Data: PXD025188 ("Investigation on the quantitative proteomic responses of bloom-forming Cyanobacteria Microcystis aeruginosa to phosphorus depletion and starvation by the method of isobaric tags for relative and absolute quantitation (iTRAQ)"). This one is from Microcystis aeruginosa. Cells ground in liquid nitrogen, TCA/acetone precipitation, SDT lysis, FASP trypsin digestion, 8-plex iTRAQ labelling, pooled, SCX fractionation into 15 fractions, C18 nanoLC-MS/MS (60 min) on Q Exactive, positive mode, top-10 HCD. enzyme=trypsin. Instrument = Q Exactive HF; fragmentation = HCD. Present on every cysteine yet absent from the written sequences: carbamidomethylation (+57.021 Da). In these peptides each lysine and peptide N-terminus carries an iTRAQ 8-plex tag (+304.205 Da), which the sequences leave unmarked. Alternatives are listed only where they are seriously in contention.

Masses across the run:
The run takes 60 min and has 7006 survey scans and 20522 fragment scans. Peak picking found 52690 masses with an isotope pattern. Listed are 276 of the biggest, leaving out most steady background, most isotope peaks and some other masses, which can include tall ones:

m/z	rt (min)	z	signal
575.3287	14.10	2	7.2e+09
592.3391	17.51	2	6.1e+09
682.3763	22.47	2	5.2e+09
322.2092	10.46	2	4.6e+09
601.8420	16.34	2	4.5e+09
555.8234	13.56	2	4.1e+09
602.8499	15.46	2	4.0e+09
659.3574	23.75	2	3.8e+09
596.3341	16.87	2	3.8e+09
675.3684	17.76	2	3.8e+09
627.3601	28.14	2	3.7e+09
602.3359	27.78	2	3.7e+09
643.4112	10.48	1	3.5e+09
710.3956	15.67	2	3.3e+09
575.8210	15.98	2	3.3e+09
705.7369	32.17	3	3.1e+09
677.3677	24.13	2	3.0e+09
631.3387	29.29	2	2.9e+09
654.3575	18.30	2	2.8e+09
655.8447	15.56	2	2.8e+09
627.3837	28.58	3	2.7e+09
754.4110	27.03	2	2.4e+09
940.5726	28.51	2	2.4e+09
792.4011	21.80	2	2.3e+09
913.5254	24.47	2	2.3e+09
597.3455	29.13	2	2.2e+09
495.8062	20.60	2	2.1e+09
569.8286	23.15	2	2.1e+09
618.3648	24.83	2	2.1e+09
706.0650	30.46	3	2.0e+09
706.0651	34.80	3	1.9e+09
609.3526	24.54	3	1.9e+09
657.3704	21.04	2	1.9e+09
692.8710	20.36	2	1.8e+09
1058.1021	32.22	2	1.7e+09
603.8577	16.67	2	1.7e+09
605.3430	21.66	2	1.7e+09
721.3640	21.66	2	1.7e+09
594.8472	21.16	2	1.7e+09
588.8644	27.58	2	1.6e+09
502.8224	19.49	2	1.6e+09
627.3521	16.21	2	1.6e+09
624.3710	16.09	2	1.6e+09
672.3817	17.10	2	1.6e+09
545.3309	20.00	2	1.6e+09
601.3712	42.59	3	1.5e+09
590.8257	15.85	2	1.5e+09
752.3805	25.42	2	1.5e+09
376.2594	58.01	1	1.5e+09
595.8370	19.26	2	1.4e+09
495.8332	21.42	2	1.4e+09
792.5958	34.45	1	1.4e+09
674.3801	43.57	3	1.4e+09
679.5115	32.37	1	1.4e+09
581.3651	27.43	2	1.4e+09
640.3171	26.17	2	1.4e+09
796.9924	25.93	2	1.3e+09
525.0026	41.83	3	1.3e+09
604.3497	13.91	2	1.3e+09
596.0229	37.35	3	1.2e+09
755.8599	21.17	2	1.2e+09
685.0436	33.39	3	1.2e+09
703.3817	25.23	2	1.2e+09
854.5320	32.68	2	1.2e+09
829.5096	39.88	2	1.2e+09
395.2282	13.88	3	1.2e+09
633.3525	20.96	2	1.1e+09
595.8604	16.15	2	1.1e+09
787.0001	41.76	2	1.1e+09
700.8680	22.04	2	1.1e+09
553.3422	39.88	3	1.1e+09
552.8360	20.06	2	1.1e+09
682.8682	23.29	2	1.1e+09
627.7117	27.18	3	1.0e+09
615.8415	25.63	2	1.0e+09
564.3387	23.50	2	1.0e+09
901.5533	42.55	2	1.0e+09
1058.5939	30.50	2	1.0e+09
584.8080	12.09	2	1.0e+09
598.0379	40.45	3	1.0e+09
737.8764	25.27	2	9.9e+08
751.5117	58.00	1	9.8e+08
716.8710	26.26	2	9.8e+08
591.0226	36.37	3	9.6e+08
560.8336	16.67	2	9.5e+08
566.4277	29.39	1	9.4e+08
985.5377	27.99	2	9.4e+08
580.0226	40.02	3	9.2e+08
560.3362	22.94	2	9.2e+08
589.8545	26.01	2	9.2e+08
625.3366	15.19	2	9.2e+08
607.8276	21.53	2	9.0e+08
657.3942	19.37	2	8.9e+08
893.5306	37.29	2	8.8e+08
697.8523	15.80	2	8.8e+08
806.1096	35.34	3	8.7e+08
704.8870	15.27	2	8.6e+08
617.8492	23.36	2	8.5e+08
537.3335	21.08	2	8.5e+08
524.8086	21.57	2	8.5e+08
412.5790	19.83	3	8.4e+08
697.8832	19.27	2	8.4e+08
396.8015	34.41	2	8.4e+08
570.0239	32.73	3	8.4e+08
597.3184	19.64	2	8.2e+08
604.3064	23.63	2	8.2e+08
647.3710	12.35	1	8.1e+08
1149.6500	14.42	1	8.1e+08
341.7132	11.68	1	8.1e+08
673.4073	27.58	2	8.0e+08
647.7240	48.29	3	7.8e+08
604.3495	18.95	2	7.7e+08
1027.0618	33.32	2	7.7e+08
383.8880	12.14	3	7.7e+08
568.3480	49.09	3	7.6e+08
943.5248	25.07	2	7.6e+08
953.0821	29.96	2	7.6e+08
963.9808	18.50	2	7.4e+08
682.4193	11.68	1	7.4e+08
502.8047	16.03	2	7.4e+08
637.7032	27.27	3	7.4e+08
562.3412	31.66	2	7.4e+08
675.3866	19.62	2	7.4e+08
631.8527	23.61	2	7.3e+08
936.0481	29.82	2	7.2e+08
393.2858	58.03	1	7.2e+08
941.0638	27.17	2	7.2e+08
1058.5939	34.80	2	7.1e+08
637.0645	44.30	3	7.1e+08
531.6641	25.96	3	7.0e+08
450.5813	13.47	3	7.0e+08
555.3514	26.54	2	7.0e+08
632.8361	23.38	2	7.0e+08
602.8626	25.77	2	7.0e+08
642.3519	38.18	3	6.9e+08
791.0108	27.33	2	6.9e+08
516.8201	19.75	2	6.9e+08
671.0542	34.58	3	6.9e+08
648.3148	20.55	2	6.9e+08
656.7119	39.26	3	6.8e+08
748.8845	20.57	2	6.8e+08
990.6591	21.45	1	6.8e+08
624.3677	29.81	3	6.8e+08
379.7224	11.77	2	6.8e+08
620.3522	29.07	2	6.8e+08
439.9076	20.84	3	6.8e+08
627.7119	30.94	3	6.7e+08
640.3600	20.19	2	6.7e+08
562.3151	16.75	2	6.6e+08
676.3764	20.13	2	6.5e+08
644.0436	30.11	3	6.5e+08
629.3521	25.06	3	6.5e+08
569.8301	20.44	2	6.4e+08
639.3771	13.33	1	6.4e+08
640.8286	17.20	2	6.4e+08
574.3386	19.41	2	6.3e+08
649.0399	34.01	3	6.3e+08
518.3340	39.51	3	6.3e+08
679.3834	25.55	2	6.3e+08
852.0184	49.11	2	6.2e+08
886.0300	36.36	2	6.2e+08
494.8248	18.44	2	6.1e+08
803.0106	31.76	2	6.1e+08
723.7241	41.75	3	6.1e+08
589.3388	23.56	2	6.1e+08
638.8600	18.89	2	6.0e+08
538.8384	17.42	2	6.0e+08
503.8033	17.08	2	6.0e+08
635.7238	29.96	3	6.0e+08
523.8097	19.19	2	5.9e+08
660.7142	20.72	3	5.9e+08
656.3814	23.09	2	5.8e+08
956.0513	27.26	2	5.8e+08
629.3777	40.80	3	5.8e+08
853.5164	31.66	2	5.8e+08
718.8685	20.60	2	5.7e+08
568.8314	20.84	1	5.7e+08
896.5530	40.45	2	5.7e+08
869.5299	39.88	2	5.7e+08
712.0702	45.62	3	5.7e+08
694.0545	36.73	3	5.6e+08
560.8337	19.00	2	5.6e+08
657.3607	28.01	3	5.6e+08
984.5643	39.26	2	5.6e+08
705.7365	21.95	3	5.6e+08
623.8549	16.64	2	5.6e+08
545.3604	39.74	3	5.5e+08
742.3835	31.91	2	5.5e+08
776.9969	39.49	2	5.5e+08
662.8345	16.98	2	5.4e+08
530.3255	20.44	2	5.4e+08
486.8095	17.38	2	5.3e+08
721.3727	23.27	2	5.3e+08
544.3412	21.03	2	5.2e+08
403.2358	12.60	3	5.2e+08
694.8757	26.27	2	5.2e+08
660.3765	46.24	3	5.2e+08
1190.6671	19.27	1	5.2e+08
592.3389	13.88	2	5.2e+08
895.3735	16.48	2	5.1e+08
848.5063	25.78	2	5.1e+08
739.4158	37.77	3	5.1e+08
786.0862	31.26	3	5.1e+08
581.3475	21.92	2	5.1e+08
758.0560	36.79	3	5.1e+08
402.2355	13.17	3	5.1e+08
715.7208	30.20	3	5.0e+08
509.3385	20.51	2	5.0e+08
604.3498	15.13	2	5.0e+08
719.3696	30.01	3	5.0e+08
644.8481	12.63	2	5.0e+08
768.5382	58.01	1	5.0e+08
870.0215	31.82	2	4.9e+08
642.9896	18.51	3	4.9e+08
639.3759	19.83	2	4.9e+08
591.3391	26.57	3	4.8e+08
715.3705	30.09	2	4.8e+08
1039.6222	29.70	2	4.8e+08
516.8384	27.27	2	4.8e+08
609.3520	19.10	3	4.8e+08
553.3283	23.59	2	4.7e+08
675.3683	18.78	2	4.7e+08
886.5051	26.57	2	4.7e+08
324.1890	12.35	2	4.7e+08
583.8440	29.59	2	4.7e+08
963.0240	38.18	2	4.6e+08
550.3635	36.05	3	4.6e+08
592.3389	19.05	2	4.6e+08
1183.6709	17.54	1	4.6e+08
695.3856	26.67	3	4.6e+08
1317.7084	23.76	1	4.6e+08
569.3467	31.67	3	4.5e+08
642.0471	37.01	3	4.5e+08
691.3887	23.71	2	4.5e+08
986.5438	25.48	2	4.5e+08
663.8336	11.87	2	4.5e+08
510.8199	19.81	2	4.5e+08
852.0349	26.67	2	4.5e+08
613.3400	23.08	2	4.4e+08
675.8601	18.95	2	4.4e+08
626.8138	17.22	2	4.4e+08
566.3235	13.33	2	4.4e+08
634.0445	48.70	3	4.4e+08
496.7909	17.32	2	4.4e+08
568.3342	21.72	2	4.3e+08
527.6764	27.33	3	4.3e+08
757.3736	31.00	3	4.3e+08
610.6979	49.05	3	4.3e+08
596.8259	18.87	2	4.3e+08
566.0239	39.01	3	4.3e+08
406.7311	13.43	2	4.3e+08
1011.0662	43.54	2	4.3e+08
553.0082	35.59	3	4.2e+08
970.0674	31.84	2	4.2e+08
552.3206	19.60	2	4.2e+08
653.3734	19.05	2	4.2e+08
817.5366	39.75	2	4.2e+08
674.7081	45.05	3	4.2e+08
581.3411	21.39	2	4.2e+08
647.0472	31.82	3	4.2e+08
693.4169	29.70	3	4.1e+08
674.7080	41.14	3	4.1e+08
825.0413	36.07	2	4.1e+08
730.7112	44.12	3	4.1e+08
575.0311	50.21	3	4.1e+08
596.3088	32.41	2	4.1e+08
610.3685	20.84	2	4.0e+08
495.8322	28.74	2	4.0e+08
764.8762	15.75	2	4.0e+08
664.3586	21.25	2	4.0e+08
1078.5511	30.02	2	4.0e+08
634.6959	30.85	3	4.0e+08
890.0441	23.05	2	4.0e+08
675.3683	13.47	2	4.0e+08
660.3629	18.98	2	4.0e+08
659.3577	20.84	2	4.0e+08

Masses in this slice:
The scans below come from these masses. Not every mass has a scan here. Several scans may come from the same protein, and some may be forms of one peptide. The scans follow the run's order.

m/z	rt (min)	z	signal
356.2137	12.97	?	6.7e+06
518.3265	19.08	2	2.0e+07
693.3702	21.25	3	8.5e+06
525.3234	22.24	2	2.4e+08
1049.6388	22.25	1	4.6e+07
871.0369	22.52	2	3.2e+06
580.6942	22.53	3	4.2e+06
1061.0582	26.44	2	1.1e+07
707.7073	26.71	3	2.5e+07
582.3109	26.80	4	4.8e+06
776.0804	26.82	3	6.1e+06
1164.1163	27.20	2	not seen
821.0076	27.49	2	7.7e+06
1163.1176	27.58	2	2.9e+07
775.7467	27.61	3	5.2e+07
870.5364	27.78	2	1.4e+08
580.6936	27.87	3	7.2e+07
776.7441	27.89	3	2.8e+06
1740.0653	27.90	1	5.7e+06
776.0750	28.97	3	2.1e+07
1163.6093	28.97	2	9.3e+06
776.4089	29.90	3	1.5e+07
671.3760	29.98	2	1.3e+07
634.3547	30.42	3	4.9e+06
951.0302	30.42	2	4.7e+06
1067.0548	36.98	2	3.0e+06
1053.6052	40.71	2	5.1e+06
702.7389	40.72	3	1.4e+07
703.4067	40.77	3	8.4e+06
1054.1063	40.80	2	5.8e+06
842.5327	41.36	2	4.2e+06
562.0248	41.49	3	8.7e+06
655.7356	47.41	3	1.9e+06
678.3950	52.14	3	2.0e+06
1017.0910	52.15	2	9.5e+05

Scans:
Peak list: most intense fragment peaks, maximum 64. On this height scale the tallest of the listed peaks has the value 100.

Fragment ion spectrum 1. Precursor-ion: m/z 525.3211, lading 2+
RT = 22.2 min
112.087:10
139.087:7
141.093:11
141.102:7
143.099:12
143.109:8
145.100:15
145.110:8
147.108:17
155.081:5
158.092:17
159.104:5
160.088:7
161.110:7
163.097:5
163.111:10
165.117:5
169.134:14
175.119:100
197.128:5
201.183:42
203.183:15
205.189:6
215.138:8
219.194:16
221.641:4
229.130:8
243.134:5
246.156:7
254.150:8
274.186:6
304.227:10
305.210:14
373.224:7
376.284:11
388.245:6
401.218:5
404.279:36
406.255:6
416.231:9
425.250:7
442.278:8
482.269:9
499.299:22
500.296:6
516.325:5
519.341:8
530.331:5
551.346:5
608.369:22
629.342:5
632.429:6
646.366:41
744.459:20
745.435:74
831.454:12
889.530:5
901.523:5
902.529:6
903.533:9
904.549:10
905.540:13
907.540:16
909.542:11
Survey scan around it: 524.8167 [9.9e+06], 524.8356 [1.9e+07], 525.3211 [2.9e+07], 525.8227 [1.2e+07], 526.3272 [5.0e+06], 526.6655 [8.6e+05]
What it could be:
1) VFGPVAR | very strong
Protein: Large ribosomal subunit protein uL14 (rplN, B0JHZ3)
Fragment annotation: 175.119 is y1 | 646.366 is y6 | 404.279 is b1 | 608.369 is b3 | 499.299 is y5 | 158.092 is y1-NH3 | 305.210 is cleaved tag | 376.284 is a1 | 112.087 is immonium R-NH3 | 482.269 is y5-NH3 | 254.150 is internal GPV | 442.278 is y4 | 229.130 is y2-NH3 | 425.250 is y4-NH3 | 246.156 is y2 | 516.325 is parent-H2O++ | 551.346 is b2 | 401.218 is internal FGPV | 629.342 is y6-NH3 | 221.641 is y4++

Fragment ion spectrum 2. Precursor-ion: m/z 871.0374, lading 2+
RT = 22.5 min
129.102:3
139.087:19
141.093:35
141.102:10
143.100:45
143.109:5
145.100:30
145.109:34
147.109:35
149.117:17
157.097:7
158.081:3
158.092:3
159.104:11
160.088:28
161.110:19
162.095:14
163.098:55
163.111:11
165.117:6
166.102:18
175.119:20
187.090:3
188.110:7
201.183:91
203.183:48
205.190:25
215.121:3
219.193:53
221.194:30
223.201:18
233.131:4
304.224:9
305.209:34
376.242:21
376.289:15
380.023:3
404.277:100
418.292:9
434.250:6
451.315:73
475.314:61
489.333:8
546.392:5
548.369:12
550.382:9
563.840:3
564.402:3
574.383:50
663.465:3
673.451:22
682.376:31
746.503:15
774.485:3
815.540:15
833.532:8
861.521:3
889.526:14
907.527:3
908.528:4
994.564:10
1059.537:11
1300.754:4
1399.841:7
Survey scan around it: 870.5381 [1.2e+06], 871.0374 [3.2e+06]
What it could be:
1) VAVVTDSTLVK isolated at M+1 | very strong
Protein: STAS/SEC14 domain-containing protein (MAE_02150, B0JM20)
Fragment annotation: 404.277 is b1 | 451.315 is y1 | 475.314 is b2 | 574.383 is b3 | 305.209 is cleaved tag | 673.451 is b4 | 746.503 is y4-H2O | 889.526 is b6 | 550.382 is y2 | 833.532 is y5-H2O | 546.392 is a3 | 663.465 is y3 | 861.521 is parent-H2O++

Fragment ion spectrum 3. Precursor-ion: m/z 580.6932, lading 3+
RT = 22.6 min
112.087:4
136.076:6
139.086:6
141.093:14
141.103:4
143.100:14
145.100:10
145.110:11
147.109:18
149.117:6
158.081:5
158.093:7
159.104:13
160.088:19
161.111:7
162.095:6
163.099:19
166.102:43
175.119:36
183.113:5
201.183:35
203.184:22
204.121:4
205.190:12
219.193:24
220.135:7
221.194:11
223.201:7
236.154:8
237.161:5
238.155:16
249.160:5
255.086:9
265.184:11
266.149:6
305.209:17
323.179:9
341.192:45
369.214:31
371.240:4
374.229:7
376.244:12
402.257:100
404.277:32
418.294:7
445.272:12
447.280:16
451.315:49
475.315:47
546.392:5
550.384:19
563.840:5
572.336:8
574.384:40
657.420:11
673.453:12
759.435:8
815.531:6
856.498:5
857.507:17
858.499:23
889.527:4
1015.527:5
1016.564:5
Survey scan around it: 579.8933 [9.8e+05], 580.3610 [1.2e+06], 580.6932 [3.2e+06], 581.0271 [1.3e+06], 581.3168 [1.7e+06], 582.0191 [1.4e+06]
What it could be:
1) VAVVTDSTLVK | very strong
Protein: STAS/SEC14 domain-containing protein (MAE_02150, B0JM20)
Fragment annotation: 451.315 is y1 | 475.315 is b2 | 574.384 is b3 | 404.277 is b1 | 550.384 is y2 | 305.209 is cleaved tag | 673.453 is b4 | 546.392 is a3 | 889.527 is b6

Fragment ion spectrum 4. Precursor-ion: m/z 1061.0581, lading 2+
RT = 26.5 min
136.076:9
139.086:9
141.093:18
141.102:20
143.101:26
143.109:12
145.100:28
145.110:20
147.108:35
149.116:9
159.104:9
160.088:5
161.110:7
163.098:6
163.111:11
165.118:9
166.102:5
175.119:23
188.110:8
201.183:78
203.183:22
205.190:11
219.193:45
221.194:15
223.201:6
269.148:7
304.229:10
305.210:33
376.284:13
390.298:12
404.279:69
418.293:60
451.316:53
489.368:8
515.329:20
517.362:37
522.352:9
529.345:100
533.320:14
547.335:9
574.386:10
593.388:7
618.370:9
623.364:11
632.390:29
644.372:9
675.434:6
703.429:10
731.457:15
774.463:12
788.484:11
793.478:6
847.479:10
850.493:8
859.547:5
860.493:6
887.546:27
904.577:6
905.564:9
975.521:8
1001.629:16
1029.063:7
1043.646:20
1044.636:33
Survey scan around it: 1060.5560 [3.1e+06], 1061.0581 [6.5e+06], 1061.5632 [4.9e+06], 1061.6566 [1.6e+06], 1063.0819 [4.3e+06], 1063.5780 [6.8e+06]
What it could be:
1) VLGTGN[Deamidated]CTYGGIGDK | strong
Protein: Large ribosomal subunit protein uL14 (rplN, B0JHZ3)
Fragment annotation: 404.279 is b1 | 451.316 is y1 | 517.362 is b2 | 305.210 is cleaved tag | 376.284 is a1 | 623.364 is y3 | 847.479 is b6 | 574.386 is b3 | 136.076 is immonium Y | 489.368 is a2 | 850.493 is y6 | 675.434 is b4

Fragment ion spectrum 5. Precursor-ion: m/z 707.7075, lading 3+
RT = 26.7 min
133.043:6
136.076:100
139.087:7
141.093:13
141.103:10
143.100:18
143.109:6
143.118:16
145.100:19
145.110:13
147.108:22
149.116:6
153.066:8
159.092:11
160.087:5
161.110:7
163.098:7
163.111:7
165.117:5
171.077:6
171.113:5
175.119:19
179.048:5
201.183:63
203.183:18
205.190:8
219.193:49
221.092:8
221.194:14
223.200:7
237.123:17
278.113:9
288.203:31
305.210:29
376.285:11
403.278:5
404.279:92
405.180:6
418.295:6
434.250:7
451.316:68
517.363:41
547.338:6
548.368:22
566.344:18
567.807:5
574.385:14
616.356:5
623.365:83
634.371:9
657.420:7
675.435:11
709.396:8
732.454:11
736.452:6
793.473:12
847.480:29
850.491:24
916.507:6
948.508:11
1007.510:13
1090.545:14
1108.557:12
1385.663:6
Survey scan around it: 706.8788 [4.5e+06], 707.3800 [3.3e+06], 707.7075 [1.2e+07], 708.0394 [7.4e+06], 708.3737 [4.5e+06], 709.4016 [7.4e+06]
Same neutral mass as scan 4, at another charge and at about the same time. The peaks in common include that scan's b1, b2, b3, b4, b6, y1, y3 and y6.
What it could be:
1) VLGTGN[Deamidated]CTYGGIGDK | very strong
Protein: Large ribosomal subunit protein uL14 (rplN, B0JHZ3)
Fragment annotation: 136.076 is immonium Y | 404.279 is b1 | 623.365 is y3 | 451.316 is y1 | 517.363 is b2 | 305.210 is cleaved tag | 847.480 is b6 | 850.491 is y6 | 566.344 is y2 | 143.118 is internal LG-CO | 1090.545 is b8-H2O | 574.385 is b3 | 1007.510 is b7 | 1108.557 is b8 | 793.473 is y5 | 675.435 is b4 | 732.454 is b5 | 376.285 is a1 | 278.113 is internal YGG | 221.092 is internal YG | 657.420 is b4-H2O | 133.043 is immonium C(cam) | 736.452 is y4 | 1385.663 is b11 | 171.113 is internal LG

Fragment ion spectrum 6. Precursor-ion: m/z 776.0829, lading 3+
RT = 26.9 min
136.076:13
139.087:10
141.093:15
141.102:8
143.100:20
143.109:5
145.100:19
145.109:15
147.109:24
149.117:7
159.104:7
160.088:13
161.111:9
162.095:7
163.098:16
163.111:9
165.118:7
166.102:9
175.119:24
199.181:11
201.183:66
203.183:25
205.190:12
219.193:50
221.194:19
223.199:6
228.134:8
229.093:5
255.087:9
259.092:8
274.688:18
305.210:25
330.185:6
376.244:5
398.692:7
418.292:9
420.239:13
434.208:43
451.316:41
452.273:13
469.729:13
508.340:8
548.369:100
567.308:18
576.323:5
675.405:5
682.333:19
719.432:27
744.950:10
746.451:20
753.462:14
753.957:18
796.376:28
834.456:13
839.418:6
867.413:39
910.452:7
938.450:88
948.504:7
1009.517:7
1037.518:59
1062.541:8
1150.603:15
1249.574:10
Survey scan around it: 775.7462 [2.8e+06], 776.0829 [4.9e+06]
What it could be:
1) FDDNAAVIINNDGNPK isolated at M+1 | very strong
Protein: Large ribosomal subunit protein uL14 (rplN, B0JHZ3)
Fragment annotation: 548.369 is y2 | 938.450 is b6 | 1037.518 is b7 | 451.316 is y1 | 867.413 is b5 | 796.376 is b4 | 719.432 is y4 | 305.210 is cleaved tag | 682.333 is b3 | 567.308 is b2 | 274.688 is y2++ | 1150.603 is b8 | 834.456 is y5 | 228.134 is internal IN | 1062.541 is y7 | 910.452 is a6 | 1009.517 is a7 | 948.504 is y6 | 839.418 is a5 | 229.093 is internal NN

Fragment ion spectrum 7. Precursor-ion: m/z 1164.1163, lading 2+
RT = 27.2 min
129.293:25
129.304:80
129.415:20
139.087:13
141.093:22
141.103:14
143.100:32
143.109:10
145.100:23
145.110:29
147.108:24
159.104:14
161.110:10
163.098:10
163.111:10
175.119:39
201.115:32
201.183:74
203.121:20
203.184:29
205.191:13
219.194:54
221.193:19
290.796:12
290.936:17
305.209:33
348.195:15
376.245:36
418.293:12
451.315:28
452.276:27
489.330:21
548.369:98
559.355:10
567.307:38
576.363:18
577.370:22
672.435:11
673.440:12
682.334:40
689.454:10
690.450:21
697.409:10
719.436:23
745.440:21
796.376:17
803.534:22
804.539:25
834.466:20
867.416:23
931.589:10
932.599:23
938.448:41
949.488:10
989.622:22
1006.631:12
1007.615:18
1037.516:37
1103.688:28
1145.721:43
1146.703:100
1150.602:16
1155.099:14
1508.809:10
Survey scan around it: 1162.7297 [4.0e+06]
What it could be:
1) FDDNAAVIINN[Deamidated]DGNPK isolated at M+1 | weak
2) FDDNAAVIINNDGNPK isolated at M+2 | very weak
The extra dalton could be deamidation or an isotope peak.
Protein: Large ribosomal subunit protein uL14 (rplN, B0JHZ3)
Fragment annotation, taking the likeliest candidate: 548.369 is y2 | 938.448 is b6 | 682.334 is b3 | 567.307 is b2 | 1037.516 is b7 | 305.209 is cleaved tag | 451.315 is y1 | 452.276 is b1 | 867.416 is b5 | 719.436 is y4 | 834.466 is y5 | 796.376 is b4 | 1150.602 is b8 | 1155.099 is parent-NH3++ | 949.488 is y6

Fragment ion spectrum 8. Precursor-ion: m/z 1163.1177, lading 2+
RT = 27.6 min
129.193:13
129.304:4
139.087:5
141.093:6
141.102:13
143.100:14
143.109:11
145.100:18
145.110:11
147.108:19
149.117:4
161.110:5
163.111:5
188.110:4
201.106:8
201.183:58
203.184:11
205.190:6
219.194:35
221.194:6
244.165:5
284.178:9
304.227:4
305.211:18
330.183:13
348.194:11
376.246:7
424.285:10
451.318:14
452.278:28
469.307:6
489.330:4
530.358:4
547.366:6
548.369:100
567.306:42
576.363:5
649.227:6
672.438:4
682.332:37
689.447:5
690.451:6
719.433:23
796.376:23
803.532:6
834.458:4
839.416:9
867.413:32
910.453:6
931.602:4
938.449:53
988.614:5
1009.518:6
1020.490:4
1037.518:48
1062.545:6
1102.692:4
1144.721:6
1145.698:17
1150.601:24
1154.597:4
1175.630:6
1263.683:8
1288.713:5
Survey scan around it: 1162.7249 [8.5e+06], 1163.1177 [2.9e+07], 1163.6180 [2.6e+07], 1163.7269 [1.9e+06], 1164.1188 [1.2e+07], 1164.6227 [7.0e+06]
What it could be:
1) FDDNAAVIINNDGNPK | very strong
Protein: Large ribosomal subunit protein uL14 (rplN, B0JHZ3)
Fragment annotation: 548.369 is y2 | 938.449 is b6 | 1037.518 is b7 | 567.306 is b2 | 682.332 is b3 | 867.413 is b5 | 452.278 is b1 | 1150.601 is b8 | 796.376 is b4 | 719.433 is y4 | 305.211 is cleaved tag | 451.318 is y1 | 424.285 is a1 | 839.416 is a5 | 1263.683 is b9 | 910.453 is a6 | 1009.518 is a7 | 1062.545 is y7 | 1175.630 is y8 | 1288.713 is y9 | 1020.490 is b7-NH3 | 530.358 is y2-H2O | 1154.597 is parent-NH3++ | 834.458 is y5

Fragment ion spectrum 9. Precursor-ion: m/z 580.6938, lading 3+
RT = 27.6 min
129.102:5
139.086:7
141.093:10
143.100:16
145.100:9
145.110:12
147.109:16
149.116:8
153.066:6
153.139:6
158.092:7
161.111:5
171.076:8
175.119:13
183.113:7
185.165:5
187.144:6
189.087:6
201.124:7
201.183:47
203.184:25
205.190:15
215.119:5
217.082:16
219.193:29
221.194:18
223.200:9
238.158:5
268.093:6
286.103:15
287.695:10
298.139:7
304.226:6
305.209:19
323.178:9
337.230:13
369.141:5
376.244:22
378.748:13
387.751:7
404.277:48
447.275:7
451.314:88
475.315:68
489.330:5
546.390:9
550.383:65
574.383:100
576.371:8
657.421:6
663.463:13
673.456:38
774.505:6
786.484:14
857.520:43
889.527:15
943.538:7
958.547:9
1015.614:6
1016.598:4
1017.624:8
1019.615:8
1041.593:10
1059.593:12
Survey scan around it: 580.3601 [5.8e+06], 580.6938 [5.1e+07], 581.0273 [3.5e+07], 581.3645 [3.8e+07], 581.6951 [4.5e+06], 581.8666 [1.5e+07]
The same precursor as scan 3, but 5 min later. Recurring here: scan 3's b1, b2, b3, b4, b6, y1 and y2.
What it could be:
1) VAVVTDSTLVK | very strong
Protein: STAS/SEC14 domain-containing protein (MAE_02150, B0JM20)
Fragment annotation: 574.383 is b3 | 451.314 is y1 | 475.315 is b2 | 550.383 is y2 | 404.277 is b1 | 673.456 is b4 | 305.209 is cleaved tag | 217.082 is internal TD | 889.527 is b6 | 663.463 is y3 | 1059.593 is b8-H2O | 958.547 is b7-H2O | 546.390 is a3 | 171.076 is internal ST-H2O | 201.124 is internal VT | 183.113 is internal VT-H2O | 189.087 is internal ST | 774.505 is b5

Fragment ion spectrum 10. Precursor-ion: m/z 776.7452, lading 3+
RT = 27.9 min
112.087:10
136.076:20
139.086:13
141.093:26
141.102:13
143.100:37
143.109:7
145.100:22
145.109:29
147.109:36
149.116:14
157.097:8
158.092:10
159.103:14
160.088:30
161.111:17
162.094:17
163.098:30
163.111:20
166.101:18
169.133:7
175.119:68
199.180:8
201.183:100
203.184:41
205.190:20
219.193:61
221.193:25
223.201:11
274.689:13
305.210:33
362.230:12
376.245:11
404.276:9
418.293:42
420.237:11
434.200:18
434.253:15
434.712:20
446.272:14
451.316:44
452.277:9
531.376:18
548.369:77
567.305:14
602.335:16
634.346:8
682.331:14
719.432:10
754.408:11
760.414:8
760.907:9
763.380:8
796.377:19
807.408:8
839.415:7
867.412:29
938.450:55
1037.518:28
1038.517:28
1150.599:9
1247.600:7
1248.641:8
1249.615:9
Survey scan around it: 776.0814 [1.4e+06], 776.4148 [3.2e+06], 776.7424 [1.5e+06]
What it could be:
1) FDDNAAVIIN[Deamidated]NDGNPK isolated at M+2 | very weak
2) FDDNAAVIINNDGNPK isolated at M+3 | very weak
3) FDDNAAVIINN[Deamidated]DGNPK isolated at M+2 | very weak
The extra dalton could be deamidation or an isotope peak.
Protein: Large ribosomal subunit protein uL14 (rplN, B0JHZ3)
Fragment annotation, taking the likeliest candidate: 548.369 is y2 | 938.450 is b6 | 451.316 is y1 | 305.210 is cleaved tag | 867.412 is b5 | 1038.517 is b7 isotope | 1037.518 is b7 | 796.377 is b4 | 567.305 is b2 | 682.331 is b3 | 274.689 is y2++ | 719.432 is y4 | 452.277 is b1 | 1150.599 is b8 | 839.415 is a5

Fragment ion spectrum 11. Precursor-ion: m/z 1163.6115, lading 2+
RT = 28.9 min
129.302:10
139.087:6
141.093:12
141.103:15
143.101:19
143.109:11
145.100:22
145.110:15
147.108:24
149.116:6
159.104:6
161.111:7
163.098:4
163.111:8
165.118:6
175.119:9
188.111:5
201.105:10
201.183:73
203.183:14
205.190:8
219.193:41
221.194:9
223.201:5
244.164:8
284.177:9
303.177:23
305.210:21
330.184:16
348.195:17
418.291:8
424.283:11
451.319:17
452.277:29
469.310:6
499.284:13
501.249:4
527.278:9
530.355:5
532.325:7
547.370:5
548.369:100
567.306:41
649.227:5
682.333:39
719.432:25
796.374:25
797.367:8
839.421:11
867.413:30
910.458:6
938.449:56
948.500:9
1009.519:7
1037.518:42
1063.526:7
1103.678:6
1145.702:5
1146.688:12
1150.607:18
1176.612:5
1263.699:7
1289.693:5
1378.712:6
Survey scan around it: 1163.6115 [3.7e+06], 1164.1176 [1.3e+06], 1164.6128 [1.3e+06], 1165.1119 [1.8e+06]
Against scan 8, the neutral mass is about 0.99 Da heavier. Recurring here: that scan's b4, b5, b6, b7, b8, y1, y2 and y4. Moved by the same mass: scan 8's y7 to 1063.526, y8 to 1176.612, y9 to 1289.693.
What it could be:
1) FDDNAAVIIN[Deamidated]NDGNPK | very strong
Protein: Large ribosomal subunit protein uL14 (rplN, B0JHZ3)
Fragment annotation: 548.369 is y2 | 938.449 is b6 | 1037.518 is b7 | 567.306 is b2 | 682.333 is b3 | 867.413 is b5 | 452.277 is b1 | 796.374 is b4 | 719.432 is y4 | 305.210 is cleaved tag | 1150.607 is b8 | 451.319 is y1 | 424.283 is a1 | 839.421 is a5 | 948.500 is y6 | 1063.526 is y7 | 1009.519 is a7 | 910.458 is a6 | 1378.712 is b10 | 530.355 is y2-H2O | 1289.693 is y9 | 1176.612 is y8

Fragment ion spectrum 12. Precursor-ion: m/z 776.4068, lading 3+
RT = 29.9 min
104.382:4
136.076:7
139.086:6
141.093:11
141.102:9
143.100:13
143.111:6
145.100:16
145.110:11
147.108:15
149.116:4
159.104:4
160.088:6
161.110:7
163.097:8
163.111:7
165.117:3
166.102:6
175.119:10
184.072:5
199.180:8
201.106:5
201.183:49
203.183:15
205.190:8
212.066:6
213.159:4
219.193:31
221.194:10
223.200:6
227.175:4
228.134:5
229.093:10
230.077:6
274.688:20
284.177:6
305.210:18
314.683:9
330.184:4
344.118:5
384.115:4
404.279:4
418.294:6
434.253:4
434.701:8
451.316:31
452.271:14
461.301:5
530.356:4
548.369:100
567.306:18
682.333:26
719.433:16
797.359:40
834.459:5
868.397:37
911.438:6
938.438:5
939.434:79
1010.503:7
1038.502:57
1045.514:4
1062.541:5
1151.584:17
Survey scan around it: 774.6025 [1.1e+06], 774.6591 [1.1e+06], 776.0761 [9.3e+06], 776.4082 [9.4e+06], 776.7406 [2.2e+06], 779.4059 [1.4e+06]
What it could be:
1) FDDN[Deamidated]AAVIINNDGNPK isolated at M+1 | strong
Protein: Large ribosomal subunit protein uL14 (rplN, B0JHZ3)
Fragment annotation: 548.369 is y2 | 939.434 is b6 | 1038.502 is b7 | 797.359 is b4 | 868.397 is b5 | 451.316 is y1 | 682.333 is b3 | 274.688 is y2++ | 305.210 is cleaved tag | 567.306 is b2 | 1151.584 is b8 | 719.433 is y4 | 229.093 is internal NN | 199.180 is internal II-CO | 1010.503 is a7 | 911.438 is a6 | 230.077 is internal ND | 834.459 is y5 | 1062.541 is y7 | 344.118 is internal NND | 228.134 is internal IN | 530.356 is y2-H2O | 1045.514 is y7-NH3 | 227.175 is internal II | 213.159 is internal VI

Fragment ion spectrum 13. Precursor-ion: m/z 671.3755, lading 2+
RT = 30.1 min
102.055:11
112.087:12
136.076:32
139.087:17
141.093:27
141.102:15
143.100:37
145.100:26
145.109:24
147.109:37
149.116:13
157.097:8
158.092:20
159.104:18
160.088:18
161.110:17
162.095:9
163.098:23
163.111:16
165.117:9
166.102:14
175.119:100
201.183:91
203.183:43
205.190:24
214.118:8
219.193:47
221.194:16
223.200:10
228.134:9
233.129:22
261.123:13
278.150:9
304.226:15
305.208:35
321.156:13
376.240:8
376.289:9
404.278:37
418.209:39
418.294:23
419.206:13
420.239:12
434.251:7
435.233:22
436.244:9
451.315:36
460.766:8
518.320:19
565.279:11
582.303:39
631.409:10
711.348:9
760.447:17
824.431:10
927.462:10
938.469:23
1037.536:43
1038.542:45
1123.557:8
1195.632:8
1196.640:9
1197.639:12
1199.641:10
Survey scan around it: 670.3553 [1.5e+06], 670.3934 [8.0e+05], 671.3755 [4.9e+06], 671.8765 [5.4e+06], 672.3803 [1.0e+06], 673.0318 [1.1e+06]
What it could be:
1) VNLEFPYR | very strong
Protein: Mannose-1-phosphate guanyltransferase (MAE_40260, B0JQX9)
Fragment annotation: 175.119 is y1 | 418.209 is y3-NH3 | 582.303 is y4 | 404.278 is b1 | 136.076 is immonium Y | 938.469 is y7 | 435.233 is y3 | 158.092 is y1-NH3 | 518.320 is b2 | 760.447 is b4 | 321.156 is y2-NH3 | 112.087 is immonium R-NH3 | 565.279 is y4-NH3 | 102.055 is immonium E | 631.409 is b3 | 824.431 is y6 | 376.289 is a1 | 711.348 is y5

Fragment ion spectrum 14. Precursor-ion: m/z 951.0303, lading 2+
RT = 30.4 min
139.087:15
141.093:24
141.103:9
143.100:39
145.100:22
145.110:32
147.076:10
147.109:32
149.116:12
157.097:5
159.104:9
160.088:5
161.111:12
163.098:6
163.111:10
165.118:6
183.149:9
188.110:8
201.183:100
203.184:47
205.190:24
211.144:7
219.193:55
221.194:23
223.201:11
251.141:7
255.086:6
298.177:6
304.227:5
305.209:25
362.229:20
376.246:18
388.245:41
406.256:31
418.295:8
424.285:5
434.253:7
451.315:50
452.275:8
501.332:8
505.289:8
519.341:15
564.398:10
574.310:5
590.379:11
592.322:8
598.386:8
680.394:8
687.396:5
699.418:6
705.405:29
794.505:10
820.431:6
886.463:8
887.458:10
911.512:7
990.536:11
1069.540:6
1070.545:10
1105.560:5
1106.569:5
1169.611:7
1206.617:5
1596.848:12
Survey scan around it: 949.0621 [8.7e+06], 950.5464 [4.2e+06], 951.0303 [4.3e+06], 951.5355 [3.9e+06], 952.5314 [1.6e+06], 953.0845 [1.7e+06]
What it could be:
1) TIADLGDSEMLK | very strong
Protein: Competence protein ComM homolog (comM, B0JW86)
Fragment annotation: 451.315 is y1 | 406.256 is b1 | 705.405 is b4 | 305.209 is cleaved tag | 519.341 is b2 | 590.379 is b3 | 990.536 is b7 | 564.398 is y2 | 501.332 is b2-H2O | 911.512 is y5 | 687.396 is b4-H2O | 1206.617 is b9

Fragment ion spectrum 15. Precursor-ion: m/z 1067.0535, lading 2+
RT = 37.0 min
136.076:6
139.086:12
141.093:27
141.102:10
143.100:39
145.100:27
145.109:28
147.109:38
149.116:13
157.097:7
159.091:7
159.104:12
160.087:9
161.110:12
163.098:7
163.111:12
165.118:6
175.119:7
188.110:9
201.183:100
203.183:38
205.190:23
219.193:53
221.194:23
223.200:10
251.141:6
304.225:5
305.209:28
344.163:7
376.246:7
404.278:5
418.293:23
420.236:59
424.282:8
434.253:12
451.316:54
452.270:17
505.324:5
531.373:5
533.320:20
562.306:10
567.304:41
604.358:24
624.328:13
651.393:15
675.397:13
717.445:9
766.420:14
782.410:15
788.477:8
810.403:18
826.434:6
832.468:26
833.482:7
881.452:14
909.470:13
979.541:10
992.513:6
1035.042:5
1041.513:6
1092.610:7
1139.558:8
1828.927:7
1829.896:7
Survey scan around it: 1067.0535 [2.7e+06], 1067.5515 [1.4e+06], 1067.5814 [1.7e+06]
What it could be:
1) FDGWVTELN[Deamidated]DAEK | strong
2) FDGWVTELNDAEK isolated at M+1 | very weak
The extra dalton could be deamidation or an isotope peak.
Protein: 9,9'-di-cis-zeta-carotene desaturase (crtQ, B0JY94)
Fragment annotation, taking the likeliest candidate: 451.316 is y1 | 567.304 is b2 | 305.209 is cleaved tag | 810.403 is b4 | 782.410 is a4 | 651.393 is y3 | 881.452 is y5 | 766.420 is y4 | 909.470 is b5 | 624.328 is b3 | 424.282 is a1 | 1139.558 is b7 | 159.091 is immonium W | 992.513 is b6-H2O

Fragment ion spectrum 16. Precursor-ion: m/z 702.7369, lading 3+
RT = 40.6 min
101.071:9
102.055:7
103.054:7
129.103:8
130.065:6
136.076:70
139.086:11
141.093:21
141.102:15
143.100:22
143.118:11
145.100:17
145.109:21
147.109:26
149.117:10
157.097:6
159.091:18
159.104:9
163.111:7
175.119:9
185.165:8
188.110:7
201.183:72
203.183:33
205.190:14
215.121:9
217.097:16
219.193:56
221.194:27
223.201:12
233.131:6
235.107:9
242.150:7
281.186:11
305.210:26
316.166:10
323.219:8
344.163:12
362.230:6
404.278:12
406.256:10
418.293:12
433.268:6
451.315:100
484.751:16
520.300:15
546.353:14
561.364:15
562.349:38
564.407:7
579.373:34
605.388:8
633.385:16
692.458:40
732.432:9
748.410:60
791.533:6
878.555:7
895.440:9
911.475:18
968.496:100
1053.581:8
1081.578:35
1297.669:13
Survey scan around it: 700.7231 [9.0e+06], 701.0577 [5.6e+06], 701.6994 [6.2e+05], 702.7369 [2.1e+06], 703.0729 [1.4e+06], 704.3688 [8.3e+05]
What it could be:
1) TNLDYGIFSVIQK | very strong
Protein: Putative aminotransferase (MAE_44340, B0JTF3)
Fragment annotation: 451.315 is y1 | 968.496 is b6 | 136.076 is immonium Y | 748.410 is b4 | 692.458 is y3 | 562.349 is y2-NH3 | 1081.578 is b7 | 579.373 is y2 | 305.210 is cleaved tag | 911.475 is b5 | 217.097 is internal FS-H2O | 633.385 is b3 | 520.300 is b2 | 561.364 is y2-H2O | 1297.669 is b9-H2O | 406.256 is b1 | 101.071 is immonium Q | 235.107 is internal FS | 605.388 is a3 | 1053.581 is a7 | 242.150 is internal IQ | 878.555 is y5 | 791.533 is y4

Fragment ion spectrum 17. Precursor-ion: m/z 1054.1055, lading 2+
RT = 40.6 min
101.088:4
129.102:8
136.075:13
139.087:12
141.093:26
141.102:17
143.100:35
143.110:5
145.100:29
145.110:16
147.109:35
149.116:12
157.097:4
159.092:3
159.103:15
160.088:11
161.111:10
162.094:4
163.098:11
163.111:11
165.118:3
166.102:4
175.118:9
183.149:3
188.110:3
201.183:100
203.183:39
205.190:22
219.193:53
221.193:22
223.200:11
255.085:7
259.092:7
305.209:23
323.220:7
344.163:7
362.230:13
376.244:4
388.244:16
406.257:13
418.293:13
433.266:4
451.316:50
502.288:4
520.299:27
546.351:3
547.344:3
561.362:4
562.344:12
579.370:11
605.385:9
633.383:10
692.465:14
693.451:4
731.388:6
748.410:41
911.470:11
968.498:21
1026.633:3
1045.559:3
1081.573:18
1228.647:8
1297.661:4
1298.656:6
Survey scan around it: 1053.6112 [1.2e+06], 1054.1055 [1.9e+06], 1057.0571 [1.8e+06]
What it could be:
1) TNLDYGIFSVIQK isolated at M+1 | very strong
Protein: Putative aminotransferase (MAE_44340, B0JTF3)
Fragment annotation: 451.316 is y1 | 748.410 is b4 | 520.299 is b2 | 305.209 is cleaved tag | 968.498 is b6 | 1081.573 is b7 | 692.465 is y3 | 136.075 is immonium Y | 406.257 is b1 | 562.344 is y2-NH3 | 579.370 is y2 | 911.470 is b5 | 633.383 is b3 | 605.385 is a3 | 1228.647 is b8 | 731.388 is b4-NH3 | 1298.656 is b9-NH3 | 561.362 is y2-H2O | 1297.661 is b9-H2O | 502.288 is b2-H2O

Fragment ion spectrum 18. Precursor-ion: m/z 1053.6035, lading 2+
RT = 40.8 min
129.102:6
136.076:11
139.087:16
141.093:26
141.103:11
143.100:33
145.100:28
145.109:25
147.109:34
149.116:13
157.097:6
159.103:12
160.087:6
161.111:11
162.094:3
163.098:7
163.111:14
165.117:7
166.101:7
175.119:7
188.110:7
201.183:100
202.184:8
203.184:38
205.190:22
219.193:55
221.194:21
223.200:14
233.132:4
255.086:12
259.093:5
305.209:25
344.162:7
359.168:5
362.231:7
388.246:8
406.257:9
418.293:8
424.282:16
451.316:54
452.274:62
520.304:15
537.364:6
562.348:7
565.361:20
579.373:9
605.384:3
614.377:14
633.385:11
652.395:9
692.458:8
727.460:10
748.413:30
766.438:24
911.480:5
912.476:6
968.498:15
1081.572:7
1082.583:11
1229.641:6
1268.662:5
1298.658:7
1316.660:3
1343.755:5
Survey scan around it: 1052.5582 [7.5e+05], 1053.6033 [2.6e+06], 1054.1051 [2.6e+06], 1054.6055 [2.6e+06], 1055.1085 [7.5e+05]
Same neutral mass as scan 16, at another charge and at about the same time. Recurring here: that scan's b3, b4, b5, b6, b7, y1, y2 and y3.
What it could be:
1) TNLDYGIFSVIQK | very strong
Protein: Putative aminotransferase (MAE_44340, B0JTF3)
Fragment annotation: 451.316 is y1 | 748.413 is b4 | 305.209 is cleaved tag | 968.498 is b6 | 520.304 is b2 | 136.076 is immonium Y | 633.385 is b3 | 579.373 is y2 | 406.257 is b1 | 692.458 is y3 | 562.348 is y2-NH3 | 1081.572 is b7 | 1298.658 is b9-NH3 | 911.480 is b5 | 605.384 is a3

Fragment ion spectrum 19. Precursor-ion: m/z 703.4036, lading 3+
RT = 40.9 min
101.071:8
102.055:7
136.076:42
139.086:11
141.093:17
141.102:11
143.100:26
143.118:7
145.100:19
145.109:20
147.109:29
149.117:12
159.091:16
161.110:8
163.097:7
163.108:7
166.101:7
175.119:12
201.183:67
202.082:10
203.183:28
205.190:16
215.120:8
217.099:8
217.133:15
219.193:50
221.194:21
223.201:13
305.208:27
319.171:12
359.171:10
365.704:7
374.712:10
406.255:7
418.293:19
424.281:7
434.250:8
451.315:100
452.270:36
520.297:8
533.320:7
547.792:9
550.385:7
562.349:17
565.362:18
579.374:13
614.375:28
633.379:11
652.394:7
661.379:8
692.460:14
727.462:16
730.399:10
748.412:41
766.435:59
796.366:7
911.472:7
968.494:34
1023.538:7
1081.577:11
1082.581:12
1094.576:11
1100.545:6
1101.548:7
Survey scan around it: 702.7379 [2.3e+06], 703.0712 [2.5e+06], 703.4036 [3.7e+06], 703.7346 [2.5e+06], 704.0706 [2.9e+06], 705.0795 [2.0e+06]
What it could be:
1) TNLDYGIFSVIQK isolated at M+2 | very strong
Protein: Putative aminotransferase (MAE_44340, B0JTF3)
Fragment annotation: 451.315 is y1 | 136.076 is immonium Y | 748.412 is b4 | 968.494 is b6 | 305.208 is cleaved tag | 562.349 is y2-NH3 | 692.460 is y3 | 579.374 is y2 | 1082.581 is b7 isotope | 633.379 is b3 | 1081.577 is b7 | 730.399 is b4-H2O | 101.071 is immonium Q | 520.297 is b2 | 406.255 is b1 | 911.472 is b5

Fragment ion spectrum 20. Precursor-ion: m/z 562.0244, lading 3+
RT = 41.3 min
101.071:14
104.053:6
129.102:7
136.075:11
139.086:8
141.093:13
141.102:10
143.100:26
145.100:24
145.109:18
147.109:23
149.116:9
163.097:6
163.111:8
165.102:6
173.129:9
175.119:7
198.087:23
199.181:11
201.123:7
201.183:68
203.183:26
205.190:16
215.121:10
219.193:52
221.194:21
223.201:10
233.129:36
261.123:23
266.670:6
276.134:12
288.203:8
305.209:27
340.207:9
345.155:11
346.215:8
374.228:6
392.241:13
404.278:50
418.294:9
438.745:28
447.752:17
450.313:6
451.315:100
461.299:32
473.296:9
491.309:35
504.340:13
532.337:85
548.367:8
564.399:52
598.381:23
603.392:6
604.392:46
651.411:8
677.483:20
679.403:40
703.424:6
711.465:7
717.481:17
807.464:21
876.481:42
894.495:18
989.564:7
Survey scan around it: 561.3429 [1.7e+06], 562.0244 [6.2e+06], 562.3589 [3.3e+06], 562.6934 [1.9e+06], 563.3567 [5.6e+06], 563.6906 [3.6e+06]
What it could be:
1) VGAFQSLLLK | very strong
Protein: 9,9'-di-cis-zeta-carotene desaturase (crtQ, B0JY94)
Fragment annotation: 451.315 is y1 | 532.337 is b3 | 564.399 is y2 | 404.278 is b1 | 876.481 is b6-H2O | 679.403 is b4 | 461.299 is b2 | 305.209 is cleaved tag | 807.464 is b5 | 677.483 is y3 | 894.495 is b6 | 101.071 is immonium Q | 504.340 is a3 | 276.134 is internal GAF | 651.411 is a4 | 989.564 is b7-H2O

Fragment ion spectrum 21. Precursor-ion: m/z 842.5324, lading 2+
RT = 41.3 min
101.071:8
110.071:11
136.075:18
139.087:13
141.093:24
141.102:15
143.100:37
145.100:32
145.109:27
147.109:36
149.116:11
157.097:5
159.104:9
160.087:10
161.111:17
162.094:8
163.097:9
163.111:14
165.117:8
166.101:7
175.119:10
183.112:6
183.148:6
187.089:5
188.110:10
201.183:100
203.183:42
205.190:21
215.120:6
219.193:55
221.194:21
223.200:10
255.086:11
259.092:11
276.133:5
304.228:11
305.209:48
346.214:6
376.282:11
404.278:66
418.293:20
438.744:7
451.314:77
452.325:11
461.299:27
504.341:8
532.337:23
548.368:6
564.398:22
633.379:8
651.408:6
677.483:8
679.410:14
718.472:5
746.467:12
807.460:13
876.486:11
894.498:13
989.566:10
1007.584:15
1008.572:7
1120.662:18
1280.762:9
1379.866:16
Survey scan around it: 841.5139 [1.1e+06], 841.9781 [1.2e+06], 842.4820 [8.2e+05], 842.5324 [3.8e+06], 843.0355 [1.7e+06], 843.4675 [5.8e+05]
The same neutral mass as scan 20, in a different charge state and at about the same time. Shared peaks include scan 20's b2, b3, b4, b5, b6, y1, y2 and y3.
What it could be:
1) VGAFQSLLLK | very strong
Protein: 9,9'-di-cis-zeta-carotene desaturase (crtQ, B0JY94)
Fragment annotation: 451.314 is y1 | 404.278 is b1 | 305.209 is cleaved tag | 461.299 is b2 | 532.337 is b3 | 564.398 is y2 | 1120.662 is b8 | 1007.584 is b7 | 679.410 is b4 | 807.460 is b5 | 894.498 is b6 | 376.282 is a1 | 876.486 is b6-H2O | 989.566 is b7-H2O | 1280.762 is y9 | 677.483 is y3 | 101.071 is immonium Q | 504.341 is a3 | 651.408 is a4 | 276.133 is internal GAF

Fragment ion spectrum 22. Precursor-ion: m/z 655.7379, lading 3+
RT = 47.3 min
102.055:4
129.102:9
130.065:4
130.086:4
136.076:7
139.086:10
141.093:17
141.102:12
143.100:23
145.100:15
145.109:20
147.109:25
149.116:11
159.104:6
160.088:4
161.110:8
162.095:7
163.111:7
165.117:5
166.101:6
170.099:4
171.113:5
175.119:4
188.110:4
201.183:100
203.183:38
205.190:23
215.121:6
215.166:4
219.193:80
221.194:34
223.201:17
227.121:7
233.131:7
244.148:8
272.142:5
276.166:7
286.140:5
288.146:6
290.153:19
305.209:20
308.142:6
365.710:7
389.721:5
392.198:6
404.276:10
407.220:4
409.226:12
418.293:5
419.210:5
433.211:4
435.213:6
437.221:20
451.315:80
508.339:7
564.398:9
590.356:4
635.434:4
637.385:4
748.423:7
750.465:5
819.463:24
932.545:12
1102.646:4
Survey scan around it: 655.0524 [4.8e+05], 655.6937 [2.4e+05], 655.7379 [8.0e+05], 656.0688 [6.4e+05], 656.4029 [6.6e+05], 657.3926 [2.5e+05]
What it could be:
1) VWSAAIIGIDAIK | very strong
Protein: Competence protein ComM homolog (comM, B0JW86)
Fragment annotation: 451.315 is y1 | 819.463 is b5 | 305.209 is cleaved tag | 932.545 is b6 | 404.276 is b1 | 564.398 is y2 | 748.423 is b4 | 750.465 is y4 | 635.434 is y3 | 1102.646 is b8 | 590.356 is b2

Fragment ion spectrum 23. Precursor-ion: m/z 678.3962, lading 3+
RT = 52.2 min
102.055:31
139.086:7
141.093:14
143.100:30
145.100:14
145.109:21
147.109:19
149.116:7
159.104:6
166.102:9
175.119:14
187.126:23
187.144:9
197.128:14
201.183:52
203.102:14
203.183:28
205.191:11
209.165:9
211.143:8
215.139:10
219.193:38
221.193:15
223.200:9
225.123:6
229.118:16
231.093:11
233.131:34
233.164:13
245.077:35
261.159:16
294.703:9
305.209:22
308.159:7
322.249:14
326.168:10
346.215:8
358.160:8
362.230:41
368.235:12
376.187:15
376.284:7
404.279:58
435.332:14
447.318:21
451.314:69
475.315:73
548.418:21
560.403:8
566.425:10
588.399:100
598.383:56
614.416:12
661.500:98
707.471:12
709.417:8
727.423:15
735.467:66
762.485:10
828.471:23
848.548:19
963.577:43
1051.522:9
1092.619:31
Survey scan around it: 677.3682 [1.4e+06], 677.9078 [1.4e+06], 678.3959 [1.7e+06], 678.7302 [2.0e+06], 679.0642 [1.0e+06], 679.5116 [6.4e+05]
What it could be:
1) GILFLDELTEFK | very strong
Protein: Competence protein ComM homolog (comM, B0JW86)
Fragment annotation: 588.399 is b3 | 475.315 is b2 | 451.314 is y1 | 735.467 is b4 | 598.383 is y2 | 963.577 is b6 | 362.230 is b1 | 1092.619 is b7 | 102.055 is immonium E | 828.471 is y4 | 305.209 is cleaved tag | 447.318 is a2 | 848.548 is b5 | 727.423 is y3 | 376.187 is internal FLD | 707.471 is a4 | 358.160 is internal LDE | 560.403 is a3 | 709.417 is y3-H2O

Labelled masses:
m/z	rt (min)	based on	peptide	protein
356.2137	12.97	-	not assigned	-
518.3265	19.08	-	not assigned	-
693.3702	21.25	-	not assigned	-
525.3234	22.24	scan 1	VFGPVAR	rplN
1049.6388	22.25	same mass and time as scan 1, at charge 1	VFGPVAR	rplN
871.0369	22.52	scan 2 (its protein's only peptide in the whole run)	VAVVTDSTLVK isolated at M+1	STAS/SEC14 domain-containing protein (B0JM20) (rests on one peptide)
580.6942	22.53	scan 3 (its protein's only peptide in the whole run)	VAVVTDSTLVK	STAS/SEC14 domain-containing protein (B0JM20) (rests on one peptide)
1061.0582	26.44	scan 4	VLGTGN[Deamidated]CTYGGIGDK	rplN
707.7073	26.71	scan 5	VLGTGN[Deamidated]CTYGGIGDK	rplN
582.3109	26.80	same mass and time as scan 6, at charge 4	FDDNAAVIINNDGNPK isolated at M+1	rplN
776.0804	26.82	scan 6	FDDNAAVIINNDGNPK isolated at M+1	rplN
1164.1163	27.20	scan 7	FDDNAAVIINN[Deamidated]DGNPK isolated at M+1 (uncertain)	rplN
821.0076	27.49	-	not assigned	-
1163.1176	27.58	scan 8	FDDNAAVIINNDGNPK	rplN
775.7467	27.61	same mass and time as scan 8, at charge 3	FDDNAAVIINNDGNPK	rplN
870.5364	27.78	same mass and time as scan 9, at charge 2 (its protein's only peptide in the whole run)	VAVVTDSTLVK	STAS/SEC14 domain-containing protein (B0JM20) (rests on one peptide)
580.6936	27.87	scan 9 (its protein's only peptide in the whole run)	VAVVTDSTLVK	STAS/SEC14 domain-containing protein (B0JM20) (rests on one peptide)
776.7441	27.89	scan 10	FDDNAAVIIN[Deamidated]NDGNPK isolated at M+2 (uncertain)	rplN
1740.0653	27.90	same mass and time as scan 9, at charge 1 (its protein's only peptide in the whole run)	VAVVTDSTLVK	STAS/SEC14 domain-containing protein (B0JM20) (rests on one peptide)
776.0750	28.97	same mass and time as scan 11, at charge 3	FDDNAAVIIN[Deamidated]NDGNPK	rplN
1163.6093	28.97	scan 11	FDDNAAVIIN[Deamidated]NDGNPK	rplN
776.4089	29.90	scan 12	FDDN[Deamidated]AAVIINNDGNPK isolated at M+1	rplN
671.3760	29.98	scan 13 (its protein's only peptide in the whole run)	VNLEFPYR	Mannose-1-phosphate guanyltransferase (B0JQX9) (rests on one peptide)
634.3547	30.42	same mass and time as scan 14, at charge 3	TIADLGDSEMLK	comM
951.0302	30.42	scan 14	TIADLGDSEMLK	comM
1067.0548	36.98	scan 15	FDGWVTELN[Deamidated]DAEK	crtQ
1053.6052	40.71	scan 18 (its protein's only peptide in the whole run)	TNLDYGIFSVIQK	Putative aminotransferase (B0JTF3) (rests on one peptide)
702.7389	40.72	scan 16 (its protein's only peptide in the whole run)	TNLDYGIFSVIQK	Putative aminotransferase (B0JTF3) (rests on one peptide)
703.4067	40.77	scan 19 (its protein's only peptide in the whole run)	TNLDYGIFSVIQK isolated at M+2	Putative aminotransferase (B0JTF3) (rests on one peptide)
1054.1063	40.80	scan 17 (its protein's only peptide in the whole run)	TNLDYGIFSVIQK isolated at M+1	Putative aminotransferase (B0JTF3) (rests on one peptide)
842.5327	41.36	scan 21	VGAFQSLLLK	crtQ
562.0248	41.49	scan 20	VGAFQSLLLK	crtQ
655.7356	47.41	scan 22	VWSAAIIGIDAIK	comM
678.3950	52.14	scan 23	GILFLDELTEFK	comM
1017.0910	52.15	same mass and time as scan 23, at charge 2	GILFLDELTEFK	comM

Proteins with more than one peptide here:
- Scans 1, 4, 5, 6, 7, 8, 10, 11 and 12: 3 peptides of Large ribosomal subunit protein uL14 (rplN, B0JHZ3). These scans cover residues 24-38, 79-94 and 98-104 of its 122 residues.
- Scans 14, 22 and 23: 3 peptides of Competence protein ComM homolog (comM, B0JW86). These scans cover residues 5-17, 301-312 and 480-491 of its 508 residues.
- Scans 15, 20 and 21: 2 peptides of 9,9'-di-cis-zeta-carotene desaturase (crtQ, B0JY94). These scans cover residues 71-80 and 317-329 of its 486 residues.